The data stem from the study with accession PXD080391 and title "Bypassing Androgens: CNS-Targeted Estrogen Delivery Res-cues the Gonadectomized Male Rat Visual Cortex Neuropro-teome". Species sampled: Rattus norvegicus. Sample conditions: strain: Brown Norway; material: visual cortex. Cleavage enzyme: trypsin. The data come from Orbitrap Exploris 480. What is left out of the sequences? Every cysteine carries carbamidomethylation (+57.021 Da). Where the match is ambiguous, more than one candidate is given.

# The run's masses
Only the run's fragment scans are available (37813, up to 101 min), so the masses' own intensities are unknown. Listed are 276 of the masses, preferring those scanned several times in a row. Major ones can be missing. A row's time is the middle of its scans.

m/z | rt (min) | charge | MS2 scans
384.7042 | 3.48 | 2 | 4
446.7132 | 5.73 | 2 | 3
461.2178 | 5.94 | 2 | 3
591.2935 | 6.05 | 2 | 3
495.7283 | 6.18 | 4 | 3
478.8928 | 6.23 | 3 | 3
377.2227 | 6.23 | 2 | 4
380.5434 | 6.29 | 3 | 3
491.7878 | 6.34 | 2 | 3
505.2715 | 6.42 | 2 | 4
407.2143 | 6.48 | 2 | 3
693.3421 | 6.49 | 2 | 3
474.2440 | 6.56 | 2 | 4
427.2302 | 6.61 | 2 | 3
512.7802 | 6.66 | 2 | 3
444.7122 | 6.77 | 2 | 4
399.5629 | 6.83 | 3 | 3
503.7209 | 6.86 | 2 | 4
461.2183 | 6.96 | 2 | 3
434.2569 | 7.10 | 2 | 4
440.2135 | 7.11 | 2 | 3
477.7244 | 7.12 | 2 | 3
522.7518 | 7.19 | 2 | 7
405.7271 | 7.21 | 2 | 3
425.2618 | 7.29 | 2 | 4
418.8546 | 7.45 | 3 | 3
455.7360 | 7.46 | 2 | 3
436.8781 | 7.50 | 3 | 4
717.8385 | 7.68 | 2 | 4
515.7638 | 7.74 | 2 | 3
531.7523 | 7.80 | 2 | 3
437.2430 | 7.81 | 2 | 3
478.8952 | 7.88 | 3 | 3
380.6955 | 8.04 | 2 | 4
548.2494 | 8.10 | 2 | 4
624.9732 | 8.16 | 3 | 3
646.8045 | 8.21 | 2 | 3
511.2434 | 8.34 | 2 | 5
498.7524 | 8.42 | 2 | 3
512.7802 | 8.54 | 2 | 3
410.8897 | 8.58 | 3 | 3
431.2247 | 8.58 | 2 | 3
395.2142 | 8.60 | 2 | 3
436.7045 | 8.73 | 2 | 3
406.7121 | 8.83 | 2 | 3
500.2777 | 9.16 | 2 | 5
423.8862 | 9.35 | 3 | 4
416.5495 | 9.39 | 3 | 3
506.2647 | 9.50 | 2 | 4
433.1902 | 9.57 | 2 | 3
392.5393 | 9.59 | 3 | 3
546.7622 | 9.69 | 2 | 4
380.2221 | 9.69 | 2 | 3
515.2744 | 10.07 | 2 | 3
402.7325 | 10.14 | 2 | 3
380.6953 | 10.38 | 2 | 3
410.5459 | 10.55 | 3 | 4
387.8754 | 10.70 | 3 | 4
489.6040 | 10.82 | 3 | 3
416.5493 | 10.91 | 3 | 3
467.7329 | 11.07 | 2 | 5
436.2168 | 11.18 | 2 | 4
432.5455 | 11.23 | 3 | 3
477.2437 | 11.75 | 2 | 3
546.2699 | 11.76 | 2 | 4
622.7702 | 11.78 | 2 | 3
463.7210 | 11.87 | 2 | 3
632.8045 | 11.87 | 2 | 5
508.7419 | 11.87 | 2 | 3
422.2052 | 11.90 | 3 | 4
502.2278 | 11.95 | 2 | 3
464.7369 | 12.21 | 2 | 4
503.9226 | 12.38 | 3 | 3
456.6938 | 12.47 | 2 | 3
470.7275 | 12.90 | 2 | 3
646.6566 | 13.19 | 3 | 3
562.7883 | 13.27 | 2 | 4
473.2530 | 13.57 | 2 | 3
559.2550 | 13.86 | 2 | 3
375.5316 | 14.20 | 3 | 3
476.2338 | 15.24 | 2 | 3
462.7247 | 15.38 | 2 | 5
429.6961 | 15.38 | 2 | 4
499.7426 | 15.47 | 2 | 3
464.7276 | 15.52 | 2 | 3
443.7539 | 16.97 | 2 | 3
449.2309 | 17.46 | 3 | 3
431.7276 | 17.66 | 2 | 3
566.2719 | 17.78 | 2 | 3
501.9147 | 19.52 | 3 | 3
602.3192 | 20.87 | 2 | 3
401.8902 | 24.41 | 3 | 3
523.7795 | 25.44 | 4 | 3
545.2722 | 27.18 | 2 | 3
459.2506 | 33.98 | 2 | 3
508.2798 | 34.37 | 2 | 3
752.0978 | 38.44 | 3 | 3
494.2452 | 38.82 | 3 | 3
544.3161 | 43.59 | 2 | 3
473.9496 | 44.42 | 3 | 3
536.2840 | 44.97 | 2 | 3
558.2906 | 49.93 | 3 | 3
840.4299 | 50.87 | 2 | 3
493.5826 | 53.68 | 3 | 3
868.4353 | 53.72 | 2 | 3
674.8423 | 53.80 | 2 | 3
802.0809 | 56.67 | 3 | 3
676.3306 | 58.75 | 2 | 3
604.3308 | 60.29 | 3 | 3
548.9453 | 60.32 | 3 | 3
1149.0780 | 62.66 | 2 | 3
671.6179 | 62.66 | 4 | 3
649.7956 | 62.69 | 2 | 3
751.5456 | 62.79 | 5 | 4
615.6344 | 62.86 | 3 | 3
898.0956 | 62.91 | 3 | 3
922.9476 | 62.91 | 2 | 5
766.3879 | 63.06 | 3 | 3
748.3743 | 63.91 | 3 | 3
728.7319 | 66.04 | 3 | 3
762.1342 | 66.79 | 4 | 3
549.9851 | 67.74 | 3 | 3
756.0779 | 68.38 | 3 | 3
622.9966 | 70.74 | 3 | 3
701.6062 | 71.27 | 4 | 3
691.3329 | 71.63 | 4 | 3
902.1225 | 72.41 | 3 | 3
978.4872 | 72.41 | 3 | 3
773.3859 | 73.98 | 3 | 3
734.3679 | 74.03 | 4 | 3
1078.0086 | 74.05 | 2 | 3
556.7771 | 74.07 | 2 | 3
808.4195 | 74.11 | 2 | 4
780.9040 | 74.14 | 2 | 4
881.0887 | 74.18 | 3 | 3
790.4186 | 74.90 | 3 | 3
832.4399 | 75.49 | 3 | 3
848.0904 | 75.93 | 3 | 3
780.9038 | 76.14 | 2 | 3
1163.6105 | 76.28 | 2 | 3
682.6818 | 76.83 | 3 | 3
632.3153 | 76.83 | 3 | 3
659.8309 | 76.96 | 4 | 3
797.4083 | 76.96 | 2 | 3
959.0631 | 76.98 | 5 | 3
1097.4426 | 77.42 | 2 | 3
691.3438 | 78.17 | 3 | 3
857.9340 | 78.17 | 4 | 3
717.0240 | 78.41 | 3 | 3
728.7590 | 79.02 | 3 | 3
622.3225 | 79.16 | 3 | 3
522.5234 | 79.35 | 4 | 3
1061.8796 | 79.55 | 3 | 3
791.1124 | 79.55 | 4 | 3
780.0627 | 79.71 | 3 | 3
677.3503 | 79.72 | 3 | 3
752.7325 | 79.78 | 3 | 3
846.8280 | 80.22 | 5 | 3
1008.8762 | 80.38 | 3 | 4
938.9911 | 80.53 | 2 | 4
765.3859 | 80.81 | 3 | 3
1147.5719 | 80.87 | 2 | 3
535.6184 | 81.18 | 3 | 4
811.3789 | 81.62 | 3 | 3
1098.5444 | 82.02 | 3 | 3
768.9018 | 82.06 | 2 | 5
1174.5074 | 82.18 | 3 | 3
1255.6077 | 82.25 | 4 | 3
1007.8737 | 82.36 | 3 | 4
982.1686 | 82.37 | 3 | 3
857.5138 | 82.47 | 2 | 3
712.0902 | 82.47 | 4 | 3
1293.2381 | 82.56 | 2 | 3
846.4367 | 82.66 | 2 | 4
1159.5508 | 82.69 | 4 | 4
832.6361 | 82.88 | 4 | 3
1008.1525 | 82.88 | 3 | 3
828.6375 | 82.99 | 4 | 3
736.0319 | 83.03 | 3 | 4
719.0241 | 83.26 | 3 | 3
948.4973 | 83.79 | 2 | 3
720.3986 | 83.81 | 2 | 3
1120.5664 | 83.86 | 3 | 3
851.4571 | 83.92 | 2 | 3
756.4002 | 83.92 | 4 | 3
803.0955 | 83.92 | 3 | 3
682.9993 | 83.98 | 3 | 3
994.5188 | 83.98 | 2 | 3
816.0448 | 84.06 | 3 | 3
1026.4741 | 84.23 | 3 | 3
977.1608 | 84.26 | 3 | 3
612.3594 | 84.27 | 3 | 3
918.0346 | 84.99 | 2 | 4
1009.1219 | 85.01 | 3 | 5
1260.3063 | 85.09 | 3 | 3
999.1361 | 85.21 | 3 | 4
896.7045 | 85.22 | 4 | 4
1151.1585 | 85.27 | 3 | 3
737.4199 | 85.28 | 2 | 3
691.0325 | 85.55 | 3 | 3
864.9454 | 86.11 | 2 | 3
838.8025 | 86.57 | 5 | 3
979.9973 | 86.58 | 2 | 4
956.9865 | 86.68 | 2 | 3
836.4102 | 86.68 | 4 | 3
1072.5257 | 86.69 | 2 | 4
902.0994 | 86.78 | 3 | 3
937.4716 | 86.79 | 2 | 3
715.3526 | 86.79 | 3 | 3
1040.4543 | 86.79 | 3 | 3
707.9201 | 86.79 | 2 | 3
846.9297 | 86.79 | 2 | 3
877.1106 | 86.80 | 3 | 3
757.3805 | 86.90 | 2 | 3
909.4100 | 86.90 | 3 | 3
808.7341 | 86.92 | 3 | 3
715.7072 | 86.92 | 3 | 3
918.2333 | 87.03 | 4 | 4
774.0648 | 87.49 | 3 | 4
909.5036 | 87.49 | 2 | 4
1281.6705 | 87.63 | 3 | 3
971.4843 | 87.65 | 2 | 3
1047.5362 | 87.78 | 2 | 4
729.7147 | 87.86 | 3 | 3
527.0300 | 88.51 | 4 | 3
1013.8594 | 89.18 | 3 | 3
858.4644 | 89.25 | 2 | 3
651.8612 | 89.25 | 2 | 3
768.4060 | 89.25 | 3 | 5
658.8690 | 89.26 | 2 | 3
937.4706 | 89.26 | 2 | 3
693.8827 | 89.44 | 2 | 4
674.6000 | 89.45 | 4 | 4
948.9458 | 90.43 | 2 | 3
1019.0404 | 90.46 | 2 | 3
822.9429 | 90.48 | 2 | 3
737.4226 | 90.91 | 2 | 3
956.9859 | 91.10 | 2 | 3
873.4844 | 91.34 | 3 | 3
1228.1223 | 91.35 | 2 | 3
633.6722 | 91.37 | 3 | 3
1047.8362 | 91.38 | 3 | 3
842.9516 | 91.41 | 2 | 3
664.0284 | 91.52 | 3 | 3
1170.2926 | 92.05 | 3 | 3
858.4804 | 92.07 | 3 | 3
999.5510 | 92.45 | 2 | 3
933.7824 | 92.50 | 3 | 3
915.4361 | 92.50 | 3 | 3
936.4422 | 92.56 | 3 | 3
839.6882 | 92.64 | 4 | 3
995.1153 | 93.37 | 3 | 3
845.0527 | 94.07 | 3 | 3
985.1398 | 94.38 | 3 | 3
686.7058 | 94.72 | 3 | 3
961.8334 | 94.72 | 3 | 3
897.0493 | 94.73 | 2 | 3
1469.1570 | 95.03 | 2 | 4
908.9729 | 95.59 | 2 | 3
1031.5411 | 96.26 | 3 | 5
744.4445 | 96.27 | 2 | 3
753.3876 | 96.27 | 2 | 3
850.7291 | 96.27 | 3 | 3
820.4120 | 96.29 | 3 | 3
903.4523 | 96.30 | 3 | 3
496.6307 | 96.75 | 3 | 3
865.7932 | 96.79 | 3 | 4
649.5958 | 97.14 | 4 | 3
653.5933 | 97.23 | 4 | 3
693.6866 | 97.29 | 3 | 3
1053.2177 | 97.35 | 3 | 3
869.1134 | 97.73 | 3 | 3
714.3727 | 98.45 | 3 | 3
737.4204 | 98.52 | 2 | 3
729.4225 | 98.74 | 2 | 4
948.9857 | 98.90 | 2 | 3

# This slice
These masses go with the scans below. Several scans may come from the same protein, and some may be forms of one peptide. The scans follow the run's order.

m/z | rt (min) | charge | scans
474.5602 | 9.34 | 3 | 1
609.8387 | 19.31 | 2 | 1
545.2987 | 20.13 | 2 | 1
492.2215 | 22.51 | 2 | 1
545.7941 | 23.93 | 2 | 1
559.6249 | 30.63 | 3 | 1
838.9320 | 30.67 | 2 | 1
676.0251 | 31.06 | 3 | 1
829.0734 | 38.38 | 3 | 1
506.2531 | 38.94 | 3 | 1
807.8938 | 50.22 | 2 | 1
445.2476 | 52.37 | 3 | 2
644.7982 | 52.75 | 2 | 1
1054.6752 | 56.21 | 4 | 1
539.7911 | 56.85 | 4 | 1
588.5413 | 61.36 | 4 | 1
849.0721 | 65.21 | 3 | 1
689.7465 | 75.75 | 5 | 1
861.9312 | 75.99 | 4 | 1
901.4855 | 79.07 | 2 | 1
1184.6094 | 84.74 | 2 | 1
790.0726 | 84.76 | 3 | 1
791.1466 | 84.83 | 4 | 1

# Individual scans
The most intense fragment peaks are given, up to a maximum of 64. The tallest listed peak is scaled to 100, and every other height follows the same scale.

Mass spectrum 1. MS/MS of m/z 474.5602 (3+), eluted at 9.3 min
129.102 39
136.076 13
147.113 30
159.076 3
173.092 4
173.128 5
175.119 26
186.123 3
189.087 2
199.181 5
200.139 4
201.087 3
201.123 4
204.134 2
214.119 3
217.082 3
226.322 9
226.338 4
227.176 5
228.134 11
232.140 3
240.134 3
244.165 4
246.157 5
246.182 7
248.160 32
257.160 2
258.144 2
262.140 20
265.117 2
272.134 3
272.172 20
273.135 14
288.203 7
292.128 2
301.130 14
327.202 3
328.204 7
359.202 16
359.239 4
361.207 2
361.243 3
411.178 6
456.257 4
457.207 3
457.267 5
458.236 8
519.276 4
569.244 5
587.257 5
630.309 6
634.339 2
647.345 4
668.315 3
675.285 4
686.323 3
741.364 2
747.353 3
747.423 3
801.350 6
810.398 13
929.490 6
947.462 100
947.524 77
Ion assignments:
y1 +R 175.119
y2 +G 232.140
y4 +PE 458.236
b10-NH3++ 587.257
a2 265.117
immonium Y 136.076
Plausible peptides: {"YEDKDGKQPEGR": 0.90}
Likely co-fragmented peptide: HYQGTVDK, charge 2, m/z 474.23; its peaks: y1 147.113, y2 262.140, b2 301.130, y3 361.207, y5 519.276, b6 686.323, b7 801.350, y7 810.398

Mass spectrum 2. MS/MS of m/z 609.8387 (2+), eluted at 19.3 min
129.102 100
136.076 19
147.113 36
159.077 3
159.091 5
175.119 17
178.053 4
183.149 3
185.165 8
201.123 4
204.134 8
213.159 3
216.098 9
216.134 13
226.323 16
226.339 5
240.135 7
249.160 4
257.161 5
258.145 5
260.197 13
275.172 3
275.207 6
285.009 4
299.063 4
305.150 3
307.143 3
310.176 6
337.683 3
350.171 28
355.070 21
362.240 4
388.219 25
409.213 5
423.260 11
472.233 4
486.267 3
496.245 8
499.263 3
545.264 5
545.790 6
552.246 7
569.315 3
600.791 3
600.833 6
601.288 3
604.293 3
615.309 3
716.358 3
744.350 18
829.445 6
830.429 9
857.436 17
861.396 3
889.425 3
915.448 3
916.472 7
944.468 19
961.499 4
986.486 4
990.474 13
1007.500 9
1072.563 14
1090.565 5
Ion assignments:
y1 +K 147.113
y2 +K 275.207
y3 +S 362.240
b4 486.267
b5 +E 615.309
b6 +E 744.350
b7 +L 857.436
b8 +S 944.468
b9 +K 1072.563
y1-H2O 129.102
a6 716.358
a7 829.445
a8 916.472
precursor-H2O++ 600.833
Plausible peptides: {"RTVEEELSKK": 0.99}

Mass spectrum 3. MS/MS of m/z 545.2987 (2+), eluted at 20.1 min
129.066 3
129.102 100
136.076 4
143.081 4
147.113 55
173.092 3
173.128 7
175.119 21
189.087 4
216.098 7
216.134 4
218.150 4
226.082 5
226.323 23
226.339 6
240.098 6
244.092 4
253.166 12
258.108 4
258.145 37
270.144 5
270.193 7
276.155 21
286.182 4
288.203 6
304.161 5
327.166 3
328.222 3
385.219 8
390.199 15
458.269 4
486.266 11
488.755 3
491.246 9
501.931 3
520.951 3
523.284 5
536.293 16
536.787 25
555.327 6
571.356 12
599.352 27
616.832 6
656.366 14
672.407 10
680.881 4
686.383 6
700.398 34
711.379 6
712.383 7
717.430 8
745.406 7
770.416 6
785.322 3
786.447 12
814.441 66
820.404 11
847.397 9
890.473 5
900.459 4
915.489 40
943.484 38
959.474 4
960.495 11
Ion assignments:
y1 +K 147.113
y2 +E 276.155
y3 +N 390.199
y4 +T 491.246
y7 +DTL 820.404
y8++ +R 488.755
b2 +LR 270.193
b3 +D 385.219
b4 +T 486.266
b5 +L 599.352
b6 +T 700.398
b7 +N 814.441
b8 +E 943.484
y1-H2O 129.102
y2-H2O 258.145
y8-NH3 959.474
b2-NH3 253.166
a4 458.269
a5 571.356
a6 672.407
a7 786.447
a8 915.489
precursor-H2O++ 536.293
precursor-NH3++ 536.787
int TN 216.098
int NE-H2O 226.082
int NE 244.092
Plausible peptides: {"LRDTLTNEK": 0.99}

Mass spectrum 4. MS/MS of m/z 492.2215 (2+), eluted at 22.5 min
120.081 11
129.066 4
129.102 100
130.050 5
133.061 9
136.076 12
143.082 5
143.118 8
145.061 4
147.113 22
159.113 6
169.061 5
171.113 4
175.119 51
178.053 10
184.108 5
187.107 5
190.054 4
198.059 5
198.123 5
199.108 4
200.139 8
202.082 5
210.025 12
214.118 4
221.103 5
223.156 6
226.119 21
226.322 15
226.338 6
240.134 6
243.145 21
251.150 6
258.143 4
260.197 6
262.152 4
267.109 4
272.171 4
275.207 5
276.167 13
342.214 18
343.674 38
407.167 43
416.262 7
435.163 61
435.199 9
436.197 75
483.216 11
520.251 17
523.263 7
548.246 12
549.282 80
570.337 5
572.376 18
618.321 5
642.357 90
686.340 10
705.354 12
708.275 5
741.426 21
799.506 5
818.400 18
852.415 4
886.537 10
Ion assignments:
y1 +R 175.119
y2 +T 276.167
y3 +C 436.197
y4 +I 549.282
y5 +H 686.340
y5++ 343.674
b2 +(pyro)-QG 169.061
b4 +EH 435.163
b5 +I 548.246
b6 +C 708.275
a4 407.167
a5 520.251
precursor-H2O++ 483.216
Plausible peptides: {"(pyro)-QGEHICTR": 0.99}
Likely co-fragmented peptide: NKVPELQR, charge 2, m/z 492.29; its peaks: b2 243.145, b3 342.214, y3 416.262, y5 642.357, y6 741.426

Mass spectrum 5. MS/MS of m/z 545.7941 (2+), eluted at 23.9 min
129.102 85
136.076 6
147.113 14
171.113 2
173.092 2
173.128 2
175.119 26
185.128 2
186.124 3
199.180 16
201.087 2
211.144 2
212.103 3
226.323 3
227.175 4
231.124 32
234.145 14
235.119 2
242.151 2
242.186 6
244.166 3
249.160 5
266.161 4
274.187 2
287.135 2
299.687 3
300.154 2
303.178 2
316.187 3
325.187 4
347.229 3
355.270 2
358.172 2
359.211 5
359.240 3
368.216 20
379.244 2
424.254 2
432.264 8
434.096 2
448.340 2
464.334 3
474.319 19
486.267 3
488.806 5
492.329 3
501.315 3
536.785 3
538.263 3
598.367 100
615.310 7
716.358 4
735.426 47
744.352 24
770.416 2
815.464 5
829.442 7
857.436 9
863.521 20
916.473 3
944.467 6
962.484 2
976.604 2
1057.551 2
Relative to scan 2, the neutral mass is about 128.09 Da lighter. Shared peaks include that scan's b4, b5, b6, b7, b8 and y1. Shifted by that mass: that scan's y3 to 234.145 (y2 here).
Ion assignments:
y1 +K 147.113
y2 +S 234.145
y3 +L 347.229
b4 486.267
b5 +E 615.310
b6 +E 744.352
b7 +L 857.436
b8 +S 944.467
y1-H2O 129.102
a6 716.358
a7 829.442
a8 916.473
precursor-H2O++ 536.785
Plausible peptides: {"RTVEEELSK": 0.60, "something else": 0.40}
Likely co-fragmented peptide: LLKHPNIVR, charge 2, m/z 545.35; its peaks: y1 175.119, b2 227.175, y2 274.187, b3 355.270, b4 492.329, y4 501.315, y5 598.367, y6 735.426, y7 863.521, y8 976.604

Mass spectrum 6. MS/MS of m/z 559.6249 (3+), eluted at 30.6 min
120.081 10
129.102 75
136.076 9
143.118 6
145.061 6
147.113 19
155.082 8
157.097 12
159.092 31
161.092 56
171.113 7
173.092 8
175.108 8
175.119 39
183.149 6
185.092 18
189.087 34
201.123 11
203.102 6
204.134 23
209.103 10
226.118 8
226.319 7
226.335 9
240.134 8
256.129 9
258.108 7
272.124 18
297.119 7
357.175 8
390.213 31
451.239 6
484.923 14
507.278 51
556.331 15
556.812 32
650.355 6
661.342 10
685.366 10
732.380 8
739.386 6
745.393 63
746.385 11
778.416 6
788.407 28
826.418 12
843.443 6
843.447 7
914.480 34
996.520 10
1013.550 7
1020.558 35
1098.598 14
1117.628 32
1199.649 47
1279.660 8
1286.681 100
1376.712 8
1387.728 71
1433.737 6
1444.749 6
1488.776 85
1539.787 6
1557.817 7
Ion assignments:
y1 +R 175.119
y4 +QPR 556.331
y7 +SAE 843.443
y8 +A 914.480
y9 +V 1013.550
y9++ 507.278
y10++ +V 556.812
y11 +S 1199.649
y12 +S 1286.681
y13 +T 1387.728
y14 +T 1488.776
y15++ +S 788.407
b2 +TS 189.087
y6-NH3 739.386
y7-NH3 826.418
y9-NH3 996.520
b3-H2O 272.124
a2 161.092
int VA-CO 143.118
int VA 171.113
int TT-CO 175.108
int TT-H2O 185.092
int TT 203.102
int QP 226.118
int EQ 258.108
Plausible peptides: {"TSTTSSVVASAEQPRR": 0.99}

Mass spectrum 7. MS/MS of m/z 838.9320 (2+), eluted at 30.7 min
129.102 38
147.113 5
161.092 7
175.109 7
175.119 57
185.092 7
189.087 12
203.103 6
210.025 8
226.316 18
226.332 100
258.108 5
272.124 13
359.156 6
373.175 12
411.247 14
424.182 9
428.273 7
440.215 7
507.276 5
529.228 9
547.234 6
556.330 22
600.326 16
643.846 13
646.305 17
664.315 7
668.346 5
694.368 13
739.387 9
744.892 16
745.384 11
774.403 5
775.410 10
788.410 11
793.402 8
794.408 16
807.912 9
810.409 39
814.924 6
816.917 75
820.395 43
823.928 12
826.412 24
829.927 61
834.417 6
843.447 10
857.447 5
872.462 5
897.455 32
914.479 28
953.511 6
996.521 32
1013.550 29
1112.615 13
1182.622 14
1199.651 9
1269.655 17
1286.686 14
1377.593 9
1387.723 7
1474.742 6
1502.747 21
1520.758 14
The same neutral mass as scan 6, at another charge and at about the same time. The peaks in common include that scan's y7, y8, y9, y9++, y11, y12, y13 and y15++.
Ion assignments:
y1 +R 175.119
y3 +PR 428.273
y4 +Q 556.330
y7 +SAE 843.447
y8 +A 914.479
y9 +V 1013.550
y9++ 507.276
y10 +V 1112.615
y11 +S 1199.651
y11++ 600.326
y12 +S 1286.686
y12++ 643.846
y13 +T 1387.723
y13++ 694.368
y14++ +T 744.892
y15++ +S 788.410
b2 +TS 189.087
b7 664.315
b9 +VA 834.417
b15 1502.747
y3-NH3 411.247
y5-NH3 668.346
y6-NH3 739.387
y7-NH3 826.412
y8-NH3 897.455
y9-NH3 996.521
y11-NH3 1182.622
y12-NH3 1269.655
b3-H2O 272.124
b4-H2O 373.175
b6-H2O 547.234
b7-H2O 646.305
a2 161.092
a15 1474.742
precursor-H2O++ 829.927
int TT-CO 175.109
int TT-H2O 185.092
int TT 203.103
int EQ 258.108
int ASAE 359.156
Plausible peptides: {"TSTTSSVVASAEQPRR": 0.99}

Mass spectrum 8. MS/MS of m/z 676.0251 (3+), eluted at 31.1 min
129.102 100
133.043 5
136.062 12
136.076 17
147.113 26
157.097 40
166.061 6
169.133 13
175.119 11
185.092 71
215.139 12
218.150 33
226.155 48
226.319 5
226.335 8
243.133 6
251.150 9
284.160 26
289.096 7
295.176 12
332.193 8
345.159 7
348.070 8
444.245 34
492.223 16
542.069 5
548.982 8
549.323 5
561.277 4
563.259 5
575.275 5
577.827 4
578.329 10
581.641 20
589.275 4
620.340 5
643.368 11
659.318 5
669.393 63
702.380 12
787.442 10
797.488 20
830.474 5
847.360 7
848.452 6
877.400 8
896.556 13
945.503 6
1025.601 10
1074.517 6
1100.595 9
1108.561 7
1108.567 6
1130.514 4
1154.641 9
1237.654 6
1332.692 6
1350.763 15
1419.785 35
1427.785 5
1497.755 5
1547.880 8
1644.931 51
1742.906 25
Ion assignments: no ion series assigned
Plausible peptides: unknown

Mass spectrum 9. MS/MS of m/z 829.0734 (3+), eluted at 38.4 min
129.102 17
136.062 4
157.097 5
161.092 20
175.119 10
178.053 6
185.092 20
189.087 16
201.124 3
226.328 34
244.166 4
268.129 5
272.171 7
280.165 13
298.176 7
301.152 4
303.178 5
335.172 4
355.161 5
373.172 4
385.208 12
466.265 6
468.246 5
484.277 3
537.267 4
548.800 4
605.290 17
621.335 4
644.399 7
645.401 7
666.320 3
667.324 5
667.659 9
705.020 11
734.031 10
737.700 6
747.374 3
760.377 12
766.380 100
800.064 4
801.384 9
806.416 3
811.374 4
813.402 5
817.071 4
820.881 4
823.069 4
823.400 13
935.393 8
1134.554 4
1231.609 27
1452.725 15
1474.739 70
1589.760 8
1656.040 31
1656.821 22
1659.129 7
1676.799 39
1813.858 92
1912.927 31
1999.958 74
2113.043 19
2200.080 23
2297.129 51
Ion assignments:
y1 +R 175.119
y2 +P 272.171
y10 1134.554
y11 +P 1231.609
y13 +SR 1474.739
y14 +D 1589.760
y15 +S 1676.799
y16 +H 1813.858
y17 +V 1912.927
y18 +S 1999.958
y19 +L 2113.043
y20 +S 2200.080
y20+++ 734.031
y21 +P 2297.129
y21+++ 766.380
y22+++ +T 800.064
b2 +ST 189.087
b4 +PS 373.172
b3-H2O 268.129
b4-H2O 355.161
b5-H2O 468.246
b13-H2O++ 667.324
a2 161.092
precursor-H2O+++ 823.069
precursor-NH3+++ 823.400
int PS-CO 157.097
int PS 185.092
int SL 201.124
int PSL-H2O 280.165
int PSL 298.176
int PSLS 385.208
int PSLSV 484.277
int PSLSVH 621.335
Plausible peptides: {"STPSLSVHSDSRPPSSTYQQAPR": 0.99}

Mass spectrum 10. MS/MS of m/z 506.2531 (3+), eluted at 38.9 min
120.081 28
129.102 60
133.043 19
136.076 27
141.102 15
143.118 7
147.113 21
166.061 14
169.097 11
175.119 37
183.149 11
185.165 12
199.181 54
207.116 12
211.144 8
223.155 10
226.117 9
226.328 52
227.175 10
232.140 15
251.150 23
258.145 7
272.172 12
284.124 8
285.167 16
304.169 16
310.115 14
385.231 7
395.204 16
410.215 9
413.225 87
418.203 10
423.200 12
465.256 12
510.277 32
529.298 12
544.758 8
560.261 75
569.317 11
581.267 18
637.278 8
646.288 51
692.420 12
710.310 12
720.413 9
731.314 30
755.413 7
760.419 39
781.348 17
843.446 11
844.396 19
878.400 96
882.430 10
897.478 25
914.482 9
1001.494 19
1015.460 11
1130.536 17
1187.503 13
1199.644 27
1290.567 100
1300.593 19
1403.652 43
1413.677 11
Ion assignments:
y1 +R 175.119
y4 +PQC 560.261
y8 1001.494
y9 +E 1130.536
y10 +C 1290.567
y11 +L 1403.652
b2 +LL 227.175
y10-NH3++ 637.278
a2 199.181
immonium C(cam) 133.043
Plausible peptides: {"LLCEGLRDPQCR": 0.90}
Likely co-fragmented peptide: QRQPPLLGDHPAEYGEGR, charge 4, m/z 505.76; its peaks: y2 232.140, b2 285.167, b3 413.225, y4 418.203, b4 510.277, y5 581.267, y6 710.310, b6 720.413, y7 781.348, y8 878.400, y9 1015.460, y11 1187.503, y12 1300.593, y13 1413.677

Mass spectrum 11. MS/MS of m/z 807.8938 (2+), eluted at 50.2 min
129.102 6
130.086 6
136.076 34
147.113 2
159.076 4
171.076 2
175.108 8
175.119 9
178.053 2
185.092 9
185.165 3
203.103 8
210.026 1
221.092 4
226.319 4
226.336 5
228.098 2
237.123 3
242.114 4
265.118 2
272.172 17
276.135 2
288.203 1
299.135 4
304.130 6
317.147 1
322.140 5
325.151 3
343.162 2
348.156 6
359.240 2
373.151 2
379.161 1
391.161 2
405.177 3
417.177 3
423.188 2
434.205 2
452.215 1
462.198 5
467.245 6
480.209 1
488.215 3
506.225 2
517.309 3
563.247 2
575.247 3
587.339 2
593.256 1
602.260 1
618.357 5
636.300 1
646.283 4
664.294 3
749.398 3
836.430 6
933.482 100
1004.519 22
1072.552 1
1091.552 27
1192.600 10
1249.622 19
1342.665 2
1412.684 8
Ion assignments:
y1 +R 175.119
y2 +L 288.203
y3 +A 359.240
y5 +SA 517.309
y6 +T 618.357
y7 +M 749.398
y8 +S 836.430
y9 +P 933.482
y9++ 467.245
y10 +A 1004.519
y11 +S 1091.552
y12 +T 1192.600
y13 +G 1249.622
y14 +Y 1412.684
b2 +TT 203.103
b4 +YG 423.188
b2-H2O 185.092
b3-H2O 348.156
b4-H2O 405.177
b5-H2O 506.225
b6-H2O 593.256
b7-H2O 664.294
a2 175.108
int GT 159.076
int YG 221.092
int TY-CO 237.123
int TY 265.118
int TYG-H2O 304.130
int GTSA 317.147
int TYG 322.140
int SAPS 343.162
int PSMT 417.177
int PSMTSA 575.247
immonium Y 136.076
Plausible peptides: {"TTYGTSAPSMTSAALR": 0.99}

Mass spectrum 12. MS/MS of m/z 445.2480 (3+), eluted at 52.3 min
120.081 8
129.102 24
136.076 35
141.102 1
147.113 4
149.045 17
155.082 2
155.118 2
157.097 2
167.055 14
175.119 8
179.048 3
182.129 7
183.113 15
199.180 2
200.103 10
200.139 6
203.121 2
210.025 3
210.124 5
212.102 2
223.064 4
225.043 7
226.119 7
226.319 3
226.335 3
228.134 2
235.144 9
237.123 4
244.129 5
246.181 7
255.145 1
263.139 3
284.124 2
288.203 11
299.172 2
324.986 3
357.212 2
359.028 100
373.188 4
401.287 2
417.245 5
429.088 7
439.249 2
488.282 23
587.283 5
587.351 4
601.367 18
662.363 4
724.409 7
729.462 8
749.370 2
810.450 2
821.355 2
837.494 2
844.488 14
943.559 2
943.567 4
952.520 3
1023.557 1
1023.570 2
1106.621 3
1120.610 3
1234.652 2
Ion assignments:
y1 +R 175.119
y2 +I 288.203
y3++ +M 210.124
precursor-H2O+++ 439.249
Plausible peptides: {"KGMLEKIDMIR": 0.45, "something else": 0.55}

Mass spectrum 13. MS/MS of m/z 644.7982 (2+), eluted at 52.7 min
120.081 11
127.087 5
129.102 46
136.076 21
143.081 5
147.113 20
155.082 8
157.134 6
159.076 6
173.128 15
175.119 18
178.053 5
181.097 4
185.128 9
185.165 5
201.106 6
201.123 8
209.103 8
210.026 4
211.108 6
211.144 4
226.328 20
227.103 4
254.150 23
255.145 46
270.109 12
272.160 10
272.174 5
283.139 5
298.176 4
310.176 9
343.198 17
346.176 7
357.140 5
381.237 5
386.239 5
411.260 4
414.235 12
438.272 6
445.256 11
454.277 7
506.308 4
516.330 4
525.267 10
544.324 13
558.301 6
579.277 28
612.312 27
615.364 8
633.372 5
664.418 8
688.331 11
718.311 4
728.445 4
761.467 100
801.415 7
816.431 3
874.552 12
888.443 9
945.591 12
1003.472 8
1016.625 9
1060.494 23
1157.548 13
Ion assignments:
y1 +K 147.113
y2 +Y 310.176
y4 +SQ 525.267
y5 +Y 688.331
y6 +L 801.415
y7 +S 888.443
y8 +D 1003.472
y9 +G 1060.494
y10 +P 1157.548
y10++ 579.277
y1-H2O 129.102
a2 201.106
int PGD 270.109
int PGDS 357.140
immonium Y 136.076
Plausible peptides: {"MPGDSLYSQYK": 0.99}
Likely co-fragmented peptide: ASLAALPPLHVAK, charge 2, m/z 644.39; its peaks: b2 159.076, b3 272.160, b4 343.198, b5 414.235, y4 454.277, y6 664.418, y7 761.467, y8 874.552, y9 945.591, y10 1016.625

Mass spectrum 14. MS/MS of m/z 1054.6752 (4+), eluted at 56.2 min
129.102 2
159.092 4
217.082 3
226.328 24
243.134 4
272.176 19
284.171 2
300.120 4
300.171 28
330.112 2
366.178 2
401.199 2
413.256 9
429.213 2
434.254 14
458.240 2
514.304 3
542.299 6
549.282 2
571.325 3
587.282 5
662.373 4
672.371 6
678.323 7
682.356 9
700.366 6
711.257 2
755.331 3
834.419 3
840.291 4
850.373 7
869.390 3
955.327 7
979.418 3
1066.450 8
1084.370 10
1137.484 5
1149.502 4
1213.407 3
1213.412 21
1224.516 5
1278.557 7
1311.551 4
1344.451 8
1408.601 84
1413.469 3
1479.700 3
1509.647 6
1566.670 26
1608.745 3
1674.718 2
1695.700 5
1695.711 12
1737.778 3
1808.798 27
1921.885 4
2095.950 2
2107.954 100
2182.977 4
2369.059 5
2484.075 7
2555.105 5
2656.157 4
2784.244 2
Ion assignments:
y2 +HK 284.171
y5 +HLQ 662.373
y7 +GD 834.419
y14 1479.700
y15 +E 1608.745
y16 +E 1737.778
y16++ 869.390
y19 +MNI 2095.950
y20 +S 2182.977
y21++ +D 1149.502
y22 +A 2369.059
y23 +D 2484.075
y24 +A 2555.105
y25 +T 2656.157
y29++ 1566.670
b3 +DLH 366.178
b6 +DDD 711.257
b7 +E 840.291
b8 +D 955.327
b9 +E 1084.370
b10 +E 1213.412
b11 +M 1344.451
y1-H2O 129.102
b12-H2O 1413.469
Plausible peptides: {"DLHDDDEDEEMSETADADSMNIEESNQGSTAGDHLQHK": 0.99}
Likely co-fragmented peptide: WLLEGTPSSASEGDEDMRK, charge 2, m/z 1054.48; its peaks: b2 300.171, b3 413.256, y3 434.254, b4 542.299, y4 549.282, y5 678.323, b6 700.366, y7 850.373, y8 979.418, y9 1066.450, y10 1137.484, y11 1224.516, y12 1311.551, y13 1408.601, y14 1509.647, b16 1674.718, y16 1695.711, y17 1808.798, y18 1921.885

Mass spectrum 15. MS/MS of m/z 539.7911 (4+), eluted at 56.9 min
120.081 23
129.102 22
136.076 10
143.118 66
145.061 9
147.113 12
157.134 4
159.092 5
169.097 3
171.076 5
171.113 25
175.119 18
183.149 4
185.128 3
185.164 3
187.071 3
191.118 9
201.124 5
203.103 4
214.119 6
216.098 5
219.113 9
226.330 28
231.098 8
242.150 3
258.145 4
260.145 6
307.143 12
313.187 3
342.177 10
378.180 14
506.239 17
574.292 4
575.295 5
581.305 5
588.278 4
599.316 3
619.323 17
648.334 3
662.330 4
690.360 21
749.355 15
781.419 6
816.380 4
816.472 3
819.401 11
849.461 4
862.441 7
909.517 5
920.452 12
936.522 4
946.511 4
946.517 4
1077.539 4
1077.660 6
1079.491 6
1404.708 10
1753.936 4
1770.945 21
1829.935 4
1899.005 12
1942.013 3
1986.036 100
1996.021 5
Ion assignments:
y1 +R 175.119
y4++ +MGR 260.145
y10++ 575.295
y13 +PGT 1404.708
y16 +PLR 1770.945
y18 +GA 1899.005
y19 +S 1986.036
b2 +AV 171.113
b3 +S 258.145
a2 143.118
int SG 145.061
int AP 169.097
int TV 201.124
int SGA 216.098
Plausible peptides: {"AVSGAPLRPGTVLGTMEMGRR": 0.90}
Likely co-fragmented peptide: VNQIGSVTEAIQACK, charge 3, m/z 539.95; its peaks: y1 147.113, b2 214.119, y2 307.143, b3 342.177, y3 378.180, y4 506.239, b6 599.316, y5 619.323, y6 690.360, y7 819.401, y8 920.452

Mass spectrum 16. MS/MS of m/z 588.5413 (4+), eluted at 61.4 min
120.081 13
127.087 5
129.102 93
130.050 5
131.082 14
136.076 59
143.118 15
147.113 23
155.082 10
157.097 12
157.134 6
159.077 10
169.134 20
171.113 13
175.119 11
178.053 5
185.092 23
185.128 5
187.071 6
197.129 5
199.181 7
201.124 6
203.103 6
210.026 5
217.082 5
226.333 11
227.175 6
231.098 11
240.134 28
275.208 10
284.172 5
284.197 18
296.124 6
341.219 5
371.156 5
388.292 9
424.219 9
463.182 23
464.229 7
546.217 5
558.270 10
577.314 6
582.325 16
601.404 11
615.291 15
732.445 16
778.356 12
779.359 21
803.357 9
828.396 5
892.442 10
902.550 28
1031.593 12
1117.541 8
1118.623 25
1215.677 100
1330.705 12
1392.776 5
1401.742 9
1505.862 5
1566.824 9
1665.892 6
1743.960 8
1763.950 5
Ion assignments:
y1 +K 147.113
y2 +K 275.208
y3 +L 388.292
y5 +NV 601.404
y6 +M 732.445
y8 +GL 902.550
y9 +E 1031.593
y10 +S 1118.623
y11 +P 1215.677
y12 +D 1330.705
y13 +A 1401.742
y1-H2O 129.102
b2-H2O 240.134
b4-H2O 424.219
b7-H2O 803.357
int ADPS 371.156
int PSYD 463.182
immonium Y 136.076
Plausible peptides: {"EKPSYDTEADPSEGLMNVLKK": 0.99}

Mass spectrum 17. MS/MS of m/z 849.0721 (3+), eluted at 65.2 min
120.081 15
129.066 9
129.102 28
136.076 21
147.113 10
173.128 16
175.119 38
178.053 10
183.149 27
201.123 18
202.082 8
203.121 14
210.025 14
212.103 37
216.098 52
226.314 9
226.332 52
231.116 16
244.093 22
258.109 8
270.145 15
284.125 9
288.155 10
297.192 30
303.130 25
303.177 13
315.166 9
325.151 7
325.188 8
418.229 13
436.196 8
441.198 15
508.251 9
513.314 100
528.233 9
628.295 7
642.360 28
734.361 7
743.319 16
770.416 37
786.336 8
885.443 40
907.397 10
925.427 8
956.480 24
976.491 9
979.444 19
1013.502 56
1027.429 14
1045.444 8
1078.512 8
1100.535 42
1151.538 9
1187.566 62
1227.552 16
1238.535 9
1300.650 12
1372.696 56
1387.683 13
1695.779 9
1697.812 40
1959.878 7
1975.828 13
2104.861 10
Ion assignments:
y1 +R 175.119
y2 +Q 303.177
y4 +PL 513.314
y5 +E 642.360
y6 +Q 770.416
y7 +D 885.443
y8 +A 956.480
y9 +G 1013.502
y10 +S 1100.535
y11 +S 1187.566
y12 +L 1300.650
y13 +S 1387.683
b2 +TN 216.098
b3 +S 303.130
b6 +PDL 628.295
b7 +D 743.319
b10 +SQS 1045.444
b10-H2O 1027.429
b12-H2O 1227.552
int GA 129.066
int SL-CO 173.128
int SL 201.123
int NS 202.082
int DQ 244.093
int QE 258.109
int SLS-H2O 270.145
int SLS 288.155
int PDLD 441.198
int PDLDS 528.233
Plausible peptides: {"TNSPDLDSQSLSLSSGADQEPLQR": 0.99}

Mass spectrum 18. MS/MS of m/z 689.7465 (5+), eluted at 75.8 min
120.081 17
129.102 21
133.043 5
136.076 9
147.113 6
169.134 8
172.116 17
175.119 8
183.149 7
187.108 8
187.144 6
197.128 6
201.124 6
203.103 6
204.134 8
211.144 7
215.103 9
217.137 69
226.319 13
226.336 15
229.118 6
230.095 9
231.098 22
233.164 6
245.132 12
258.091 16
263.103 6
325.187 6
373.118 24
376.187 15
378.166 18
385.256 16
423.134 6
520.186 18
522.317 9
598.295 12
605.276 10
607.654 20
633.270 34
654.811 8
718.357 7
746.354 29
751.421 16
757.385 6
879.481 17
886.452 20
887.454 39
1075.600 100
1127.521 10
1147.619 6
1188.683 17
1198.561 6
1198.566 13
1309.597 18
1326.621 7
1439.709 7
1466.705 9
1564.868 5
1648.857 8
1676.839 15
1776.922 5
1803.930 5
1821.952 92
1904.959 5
Ion assignments:
y1 +K 147.113
y2 +G 204.134
y5 +HQE 598.295
y9 1127.521
y10 +A 1198.561
y11 +Q 1326.621
y12 +L 1439.709
b2 +VD 215.103
b13 1466.705
b15 +PI 1676.839
b17 +VE 1904.959
y1-H2O 129.102
y11-NH3 1309.597
a2 187.108
immonium F 120.081
immonium C(cam) 133.043
immonium Y 136.076
Plausible peptides: {"VDLFYLHAPDHGTPIVETLQACQQLHQEGK": 0.90}
Likely co-fragmented peptide: MIPCDFLIPVQTQHPIR, charge 3, m/z 689.03; its peaks: y1 175.119, b2 245.132, y3 385.256, y4 522.317, y6 751.421, y7 879.481, y9 1075.600, y10 1188.683

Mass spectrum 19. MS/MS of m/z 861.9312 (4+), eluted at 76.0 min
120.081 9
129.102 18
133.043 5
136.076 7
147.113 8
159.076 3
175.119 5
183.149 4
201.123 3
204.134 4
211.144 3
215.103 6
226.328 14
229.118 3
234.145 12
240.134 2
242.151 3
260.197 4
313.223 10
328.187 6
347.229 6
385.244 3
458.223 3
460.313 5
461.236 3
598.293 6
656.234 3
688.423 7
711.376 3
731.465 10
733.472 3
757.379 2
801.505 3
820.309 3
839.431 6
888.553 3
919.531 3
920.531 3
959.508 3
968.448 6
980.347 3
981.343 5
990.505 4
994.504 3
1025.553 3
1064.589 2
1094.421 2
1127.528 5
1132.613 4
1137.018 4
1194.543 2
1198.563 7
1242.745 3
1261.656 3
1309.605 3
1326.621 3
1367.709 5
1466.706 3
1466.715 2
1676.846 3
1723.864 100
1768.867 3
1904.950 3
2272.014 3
Same neutral mass as scan 18, at another charge and at about the same time. The peaks in common include scan 18's b15, b17, y1, y2, y5, y9, y10 and y11.
Ion assignments:
y1 +K 147.113
y2 +G 204.134
y4 +QE 461.236
y5 +H 598.293
y6 +L 711.376
y7 +Q 839.431
y9 +CQ 1127.528
y10 +A 1198.563
y11 +Q 1326.621
y15 1768.867
b2 +VD 215.103
b3 +L 328.187
b13 1466.706
b15 +PI 1676.846
b17 +VE 1904.950
y1-H2O 129.102
y11-NH3 1309.605
b18-H2O++ 994.504
immonium F 120.081
immonium C(cam) 133.043
immonium Y 136.076
Plausible peptides: {"VDLFYLHAPDHGTPIVETLQACQQLHQEGK": 0.99}
Likely co-fragmented peptide: KEAESCDCLQGFQLTHSLGGGTGSGMGTLLISK, charge 4, m/z 860.66; its peaks: y2 234.145, y3 347.229, b4 458.223, y4 460.313, y7 731.465, b7 820.309, y9 919.531, b8 980.347

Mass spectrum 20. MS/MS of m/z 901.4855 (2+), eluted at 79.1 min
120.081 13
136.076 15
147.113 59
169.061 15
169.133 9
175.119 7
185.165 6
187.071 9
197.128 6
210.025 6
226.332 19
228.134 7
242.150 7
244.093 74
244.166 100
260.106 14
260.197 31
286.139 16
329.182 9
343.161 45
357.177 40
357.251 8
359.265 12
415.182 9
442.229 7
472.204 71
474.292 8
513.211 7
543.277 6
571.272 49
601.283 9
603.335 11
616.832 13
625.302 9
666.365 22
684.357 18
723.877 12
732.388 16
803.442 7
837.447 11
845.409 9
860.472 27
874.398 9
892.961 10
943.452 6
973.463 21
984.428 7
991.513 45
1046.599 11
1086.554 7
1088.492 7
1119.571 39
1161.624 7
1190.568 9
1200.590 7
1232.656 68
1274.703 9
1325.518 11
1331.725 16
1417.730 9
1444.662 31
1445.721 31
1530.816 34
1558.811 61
Ion assignments:
y1 +K 147.113
y2 +P 244.166
y3 +L 357.251
y9 1046.599
y10 +D 1161.624
y11 +L 1274.703
b3 +LGD 286.139
b4 +E 415.182
b10 1190.568
b13 +LAA 1445.721
b14 +L 1558.811
a13 1417.730
a14 1530.816
immonium Y 136.076
Plausible peptides: {"LGDEILDYRDLAALPK": 0.99}

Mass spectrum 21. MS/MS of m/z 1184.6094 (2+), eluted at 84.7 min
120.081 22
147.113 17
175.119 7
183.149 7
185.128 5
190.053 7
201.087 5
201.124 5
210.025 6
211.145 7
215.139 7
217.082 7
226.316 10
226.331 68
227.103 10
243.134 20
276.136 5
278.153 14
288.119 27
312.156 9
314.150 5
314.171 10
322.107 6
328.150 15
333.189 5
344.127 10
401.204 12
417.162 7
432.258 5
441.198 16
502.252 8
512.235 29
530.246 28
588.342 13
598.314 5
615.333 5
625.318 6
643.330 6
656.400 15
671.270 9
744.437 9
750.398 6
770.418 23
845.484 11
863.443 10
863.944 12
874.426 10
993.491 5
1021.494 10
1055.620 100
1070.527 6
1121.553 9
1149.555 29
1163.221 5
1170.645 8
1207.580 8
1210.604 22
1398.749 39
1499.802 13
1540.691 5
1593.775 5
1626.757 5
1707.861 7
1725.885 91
Ion assignments:
y1 +R 175.119
y3 +AS 333.189
y4 +V 432.258
y6 +GV 588.342
y8 +GV 744.437
y9 +T 845.484
y11 +PI 1055.620
y12 +D 1170.645
y14 +PM 1398.749
y15 +T 1499.802
y15++ 750.398
y17 +PE 1725.885
y17++ 863.443
b2 +EL 243.134
b5 +SEA 530.246
b6 +L 643.330
y17-H2O 1707.861
b3-H2O 312.156
b4-H2O 441.198
b5-H2O 512.235
b6-H2O 625.318
a2 215.139
a5 502.252
a6 615.333
int LP-CO 183.149
int AL 185.128
int EA 201.087
int LS 201.124
int LP 211.145
int SE 217.082
int PE 227.103
int SEA 288.119
int EAL 314.171
int PET 328.150
int PMD 344.127
int LSEA 401.204
int PETPMD 671.270
y17++ isotope 863.944
Plausible peptides: {"ELSEALPETPMDPITGVGVVASR": 0.99}
Likely co-fragmented peptide: FRCPEALFQPSFLGM(ox)ESCGIHETTFNSIMK, charge 3, m/z 1184.22; its peaks: y1 147.113, y2 278.153, b7 874.426, b8 1021.494, b9 1149.555, y10 1207.580

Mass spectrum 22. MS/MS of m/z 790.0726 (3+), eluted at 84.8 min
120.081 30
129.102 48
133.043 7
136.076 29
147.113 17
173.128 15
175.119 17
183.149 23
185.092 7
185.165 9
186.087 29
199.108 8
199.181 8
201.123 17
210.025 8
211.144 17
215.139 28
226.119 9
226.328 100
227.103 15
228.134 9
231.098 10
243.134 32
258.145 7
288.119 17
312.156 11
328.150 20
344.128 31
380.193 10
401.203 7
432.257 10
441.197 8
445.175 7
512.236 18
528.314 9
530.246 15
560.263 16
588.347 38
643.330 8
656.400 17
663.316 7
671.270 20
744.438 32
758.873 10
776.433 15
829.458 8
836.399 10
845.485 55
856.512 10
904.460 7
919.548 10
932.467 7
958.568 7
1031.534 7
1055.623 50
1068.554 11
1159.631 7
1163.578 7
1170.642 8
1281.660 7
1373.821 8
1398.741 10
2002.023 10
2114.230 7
Same neutral mass as scan 21, in a different charge state and at about the same time. Shared peaks include scan 21's y1, y4, y6, y8, y9, y11, y12 and y14.
Ion assignments:
y1 +R 175.119
y4 +VAS 432.257
y6 +GV 588.347
y8 +GV 744.438
y9 +T 845.485
y10 +I 958.568
y11 +P 1055.623
y11++ 528.314
y12 +D 1170.642
y14 +PM 1398.741
b2 +EL 243.134
b5 +SEA 530.246
b6 +L 643.330
b3-H2O 312.156
b4-H2O 441.197
b5-H2O 512.236
a2 215.139
int TGV 258.145
int SEA 288.119
int PET 328.150
int PMD 344.128
int LSEA 401.203
int TPMD 445.175
int PETPMD 671.270
Plausible peptides: {"ELSEALPETPMDPITGVGVVASR": 0.99}

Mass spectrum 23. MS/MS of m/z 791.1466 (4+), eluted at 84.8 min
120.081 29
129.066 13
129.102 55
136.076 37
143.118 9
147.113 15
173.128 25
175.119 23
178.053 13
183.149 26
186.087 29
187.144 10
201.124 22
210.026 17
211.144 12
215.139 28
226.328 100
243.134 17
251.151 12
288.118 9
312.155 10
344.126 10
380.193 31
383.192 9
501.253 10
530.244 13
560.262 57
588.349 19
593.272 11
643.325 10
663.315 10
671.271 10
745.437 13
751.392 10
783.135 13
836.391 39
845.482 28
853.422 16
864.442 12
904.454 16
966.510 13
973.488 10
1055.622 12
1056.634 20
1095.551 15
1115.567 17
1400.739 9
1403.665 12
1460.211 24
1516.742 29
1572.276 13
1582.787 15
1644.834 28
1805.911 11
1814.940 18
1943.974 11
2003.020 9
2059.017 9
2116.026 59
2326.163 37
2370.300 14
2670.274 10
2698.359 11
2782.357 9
Compared with scan 10, this peptide measures about 1644.82 Da heavier. Shared peaks include that scan's y1, y4 and y11.
Ion assignments:
y1 +R 175.119
y4 +PQC 560.262
y8++ 501.253
y11 +LCE 1403.665
y12 +L 1516.742
y13 +K 1644.834
y15 +GL 1814.940
y16 +E 1943.974
y17 +D 2059.017
y18 +G 2116.026
y20 +PL 2326.163
y24 2782.357
y25++ +H 1460.211
b2 +EL 243.134
b3 +H 380.193
b7 836.391
a2 215.139
int PLGD 383.192
Plausible peptides: {"ELHLNDNPLGDEGLKLLCEGLRDPQCR": 0.90}
Likely co-fragmented peptide: ELSEALPETPMDPITGVGVVASR, charge 3, m/z 790.07; its peaks: b5 530.244, y6 588.349, y9 845.482, y11 1055.622

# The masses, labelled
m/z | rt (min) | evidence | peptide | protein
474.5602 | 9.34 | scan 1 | YEDKDGKQPEGR | Akr7a2
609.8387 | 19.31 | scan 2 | RTVEEELSKK | Ppp1r2
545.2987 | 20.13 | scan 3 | LRDTLTNEK | Cacybp
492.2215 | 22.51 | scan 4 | (pyro)-QGEHICTR | Ablim2
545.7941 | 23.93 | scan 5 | RTVEEELSK (uncertain) | Ppp1r2, if the peptide is right
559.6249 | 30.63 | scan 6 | TSTTSSVVASAEQPRR | Ppp1r2
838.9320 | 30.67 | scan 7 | TSTTSSVVASAEQPRR | Ppp1r2
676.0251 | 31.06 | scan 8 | unlabelled | -
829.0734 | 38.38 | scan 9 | STPSLSVHSDSRPPSSTYQQAPR | Ablim2
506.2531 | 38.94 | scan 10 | LLCEGLRDPQCR | Rnh1
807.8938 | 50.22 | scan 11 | TTYGTSAPSMTSAALR | Akr7a2
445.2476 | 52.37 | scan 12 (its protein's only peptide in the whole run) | KGMLEKIDMIR (only a guess) | Rbm12, if the peptide is right (rests on one peptide)
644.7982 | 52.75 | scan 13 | MPGDSLYSQYK | a variant or close relative of Ablim2
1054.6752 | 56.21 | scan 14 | DLHDDDEDEEMSETADADSMNIEESNQGSTAGDHLQHK | Ppp1r2
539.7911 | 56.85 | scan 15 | AVSGAPLRPGTVLGTMEMGRR | Akr7a2
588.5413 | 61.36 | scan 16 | EKPSYDTEADPSEGLMNVLKK | Cacybp
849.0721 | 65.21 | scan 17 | TNSPDLDSQSLSLSSGADQEPLQR | Ablim2
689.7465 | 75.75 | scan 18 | VDLFYLHAPDHGTPIVETLQACQQLHQEGK | Akr7a2
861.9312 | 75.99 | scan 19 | VDLFYLHAPDHGTPIVETLQACQQLHQEGK | Akr7a2
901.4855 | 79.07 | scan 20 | LGDEILDYRDLAALPK | Ablim2
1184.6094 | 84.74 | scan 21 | ELSEALPETPMDPITGVGVVASR | Mvb12b
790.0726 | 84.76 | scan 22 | ELSEALPETPMDPITGVGVVASR | Mvb12b
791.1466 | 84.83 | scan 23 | ELHLNDNPLGDEGLKLLCEGLRDPQCR | Rnh1

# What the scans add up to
- Scans 1, 11, 15, 18 and 19: 4 peptides of Aflatoxin B1 aldehyde reductase member 2 (Akr7a2, Q8CG45). These scans cover residues 38-58, 143-172, 247-258 and 290-305 of its 367 residues.
- Scans 2, 6, 7 and 14: 3 peptides of Protein phosphatase inhibitor 2 (Ppp1r2, P50411). These scans cover residues 19-43 and 164-201 of its 205 residues. Scan 5 may belong here too.
- Scans 3 and 16: 2 peptides of Calcyclin-binding protein (Cacybp, Q6AYK6). These scans cover residues 27-35 and 178-198 of its 229 residues.
- Scans 4, 9, 13, 17 and 20: 5 peptides of Actin-binding LIM protein 2 (Ablim2, Q6KC51) or of its close relatives.
- Scans 10 and 23: 2 peptides of Ribonuclease inhibitor (Rnh1, P29315). These scans cover residues 112-138 of its 456 residues.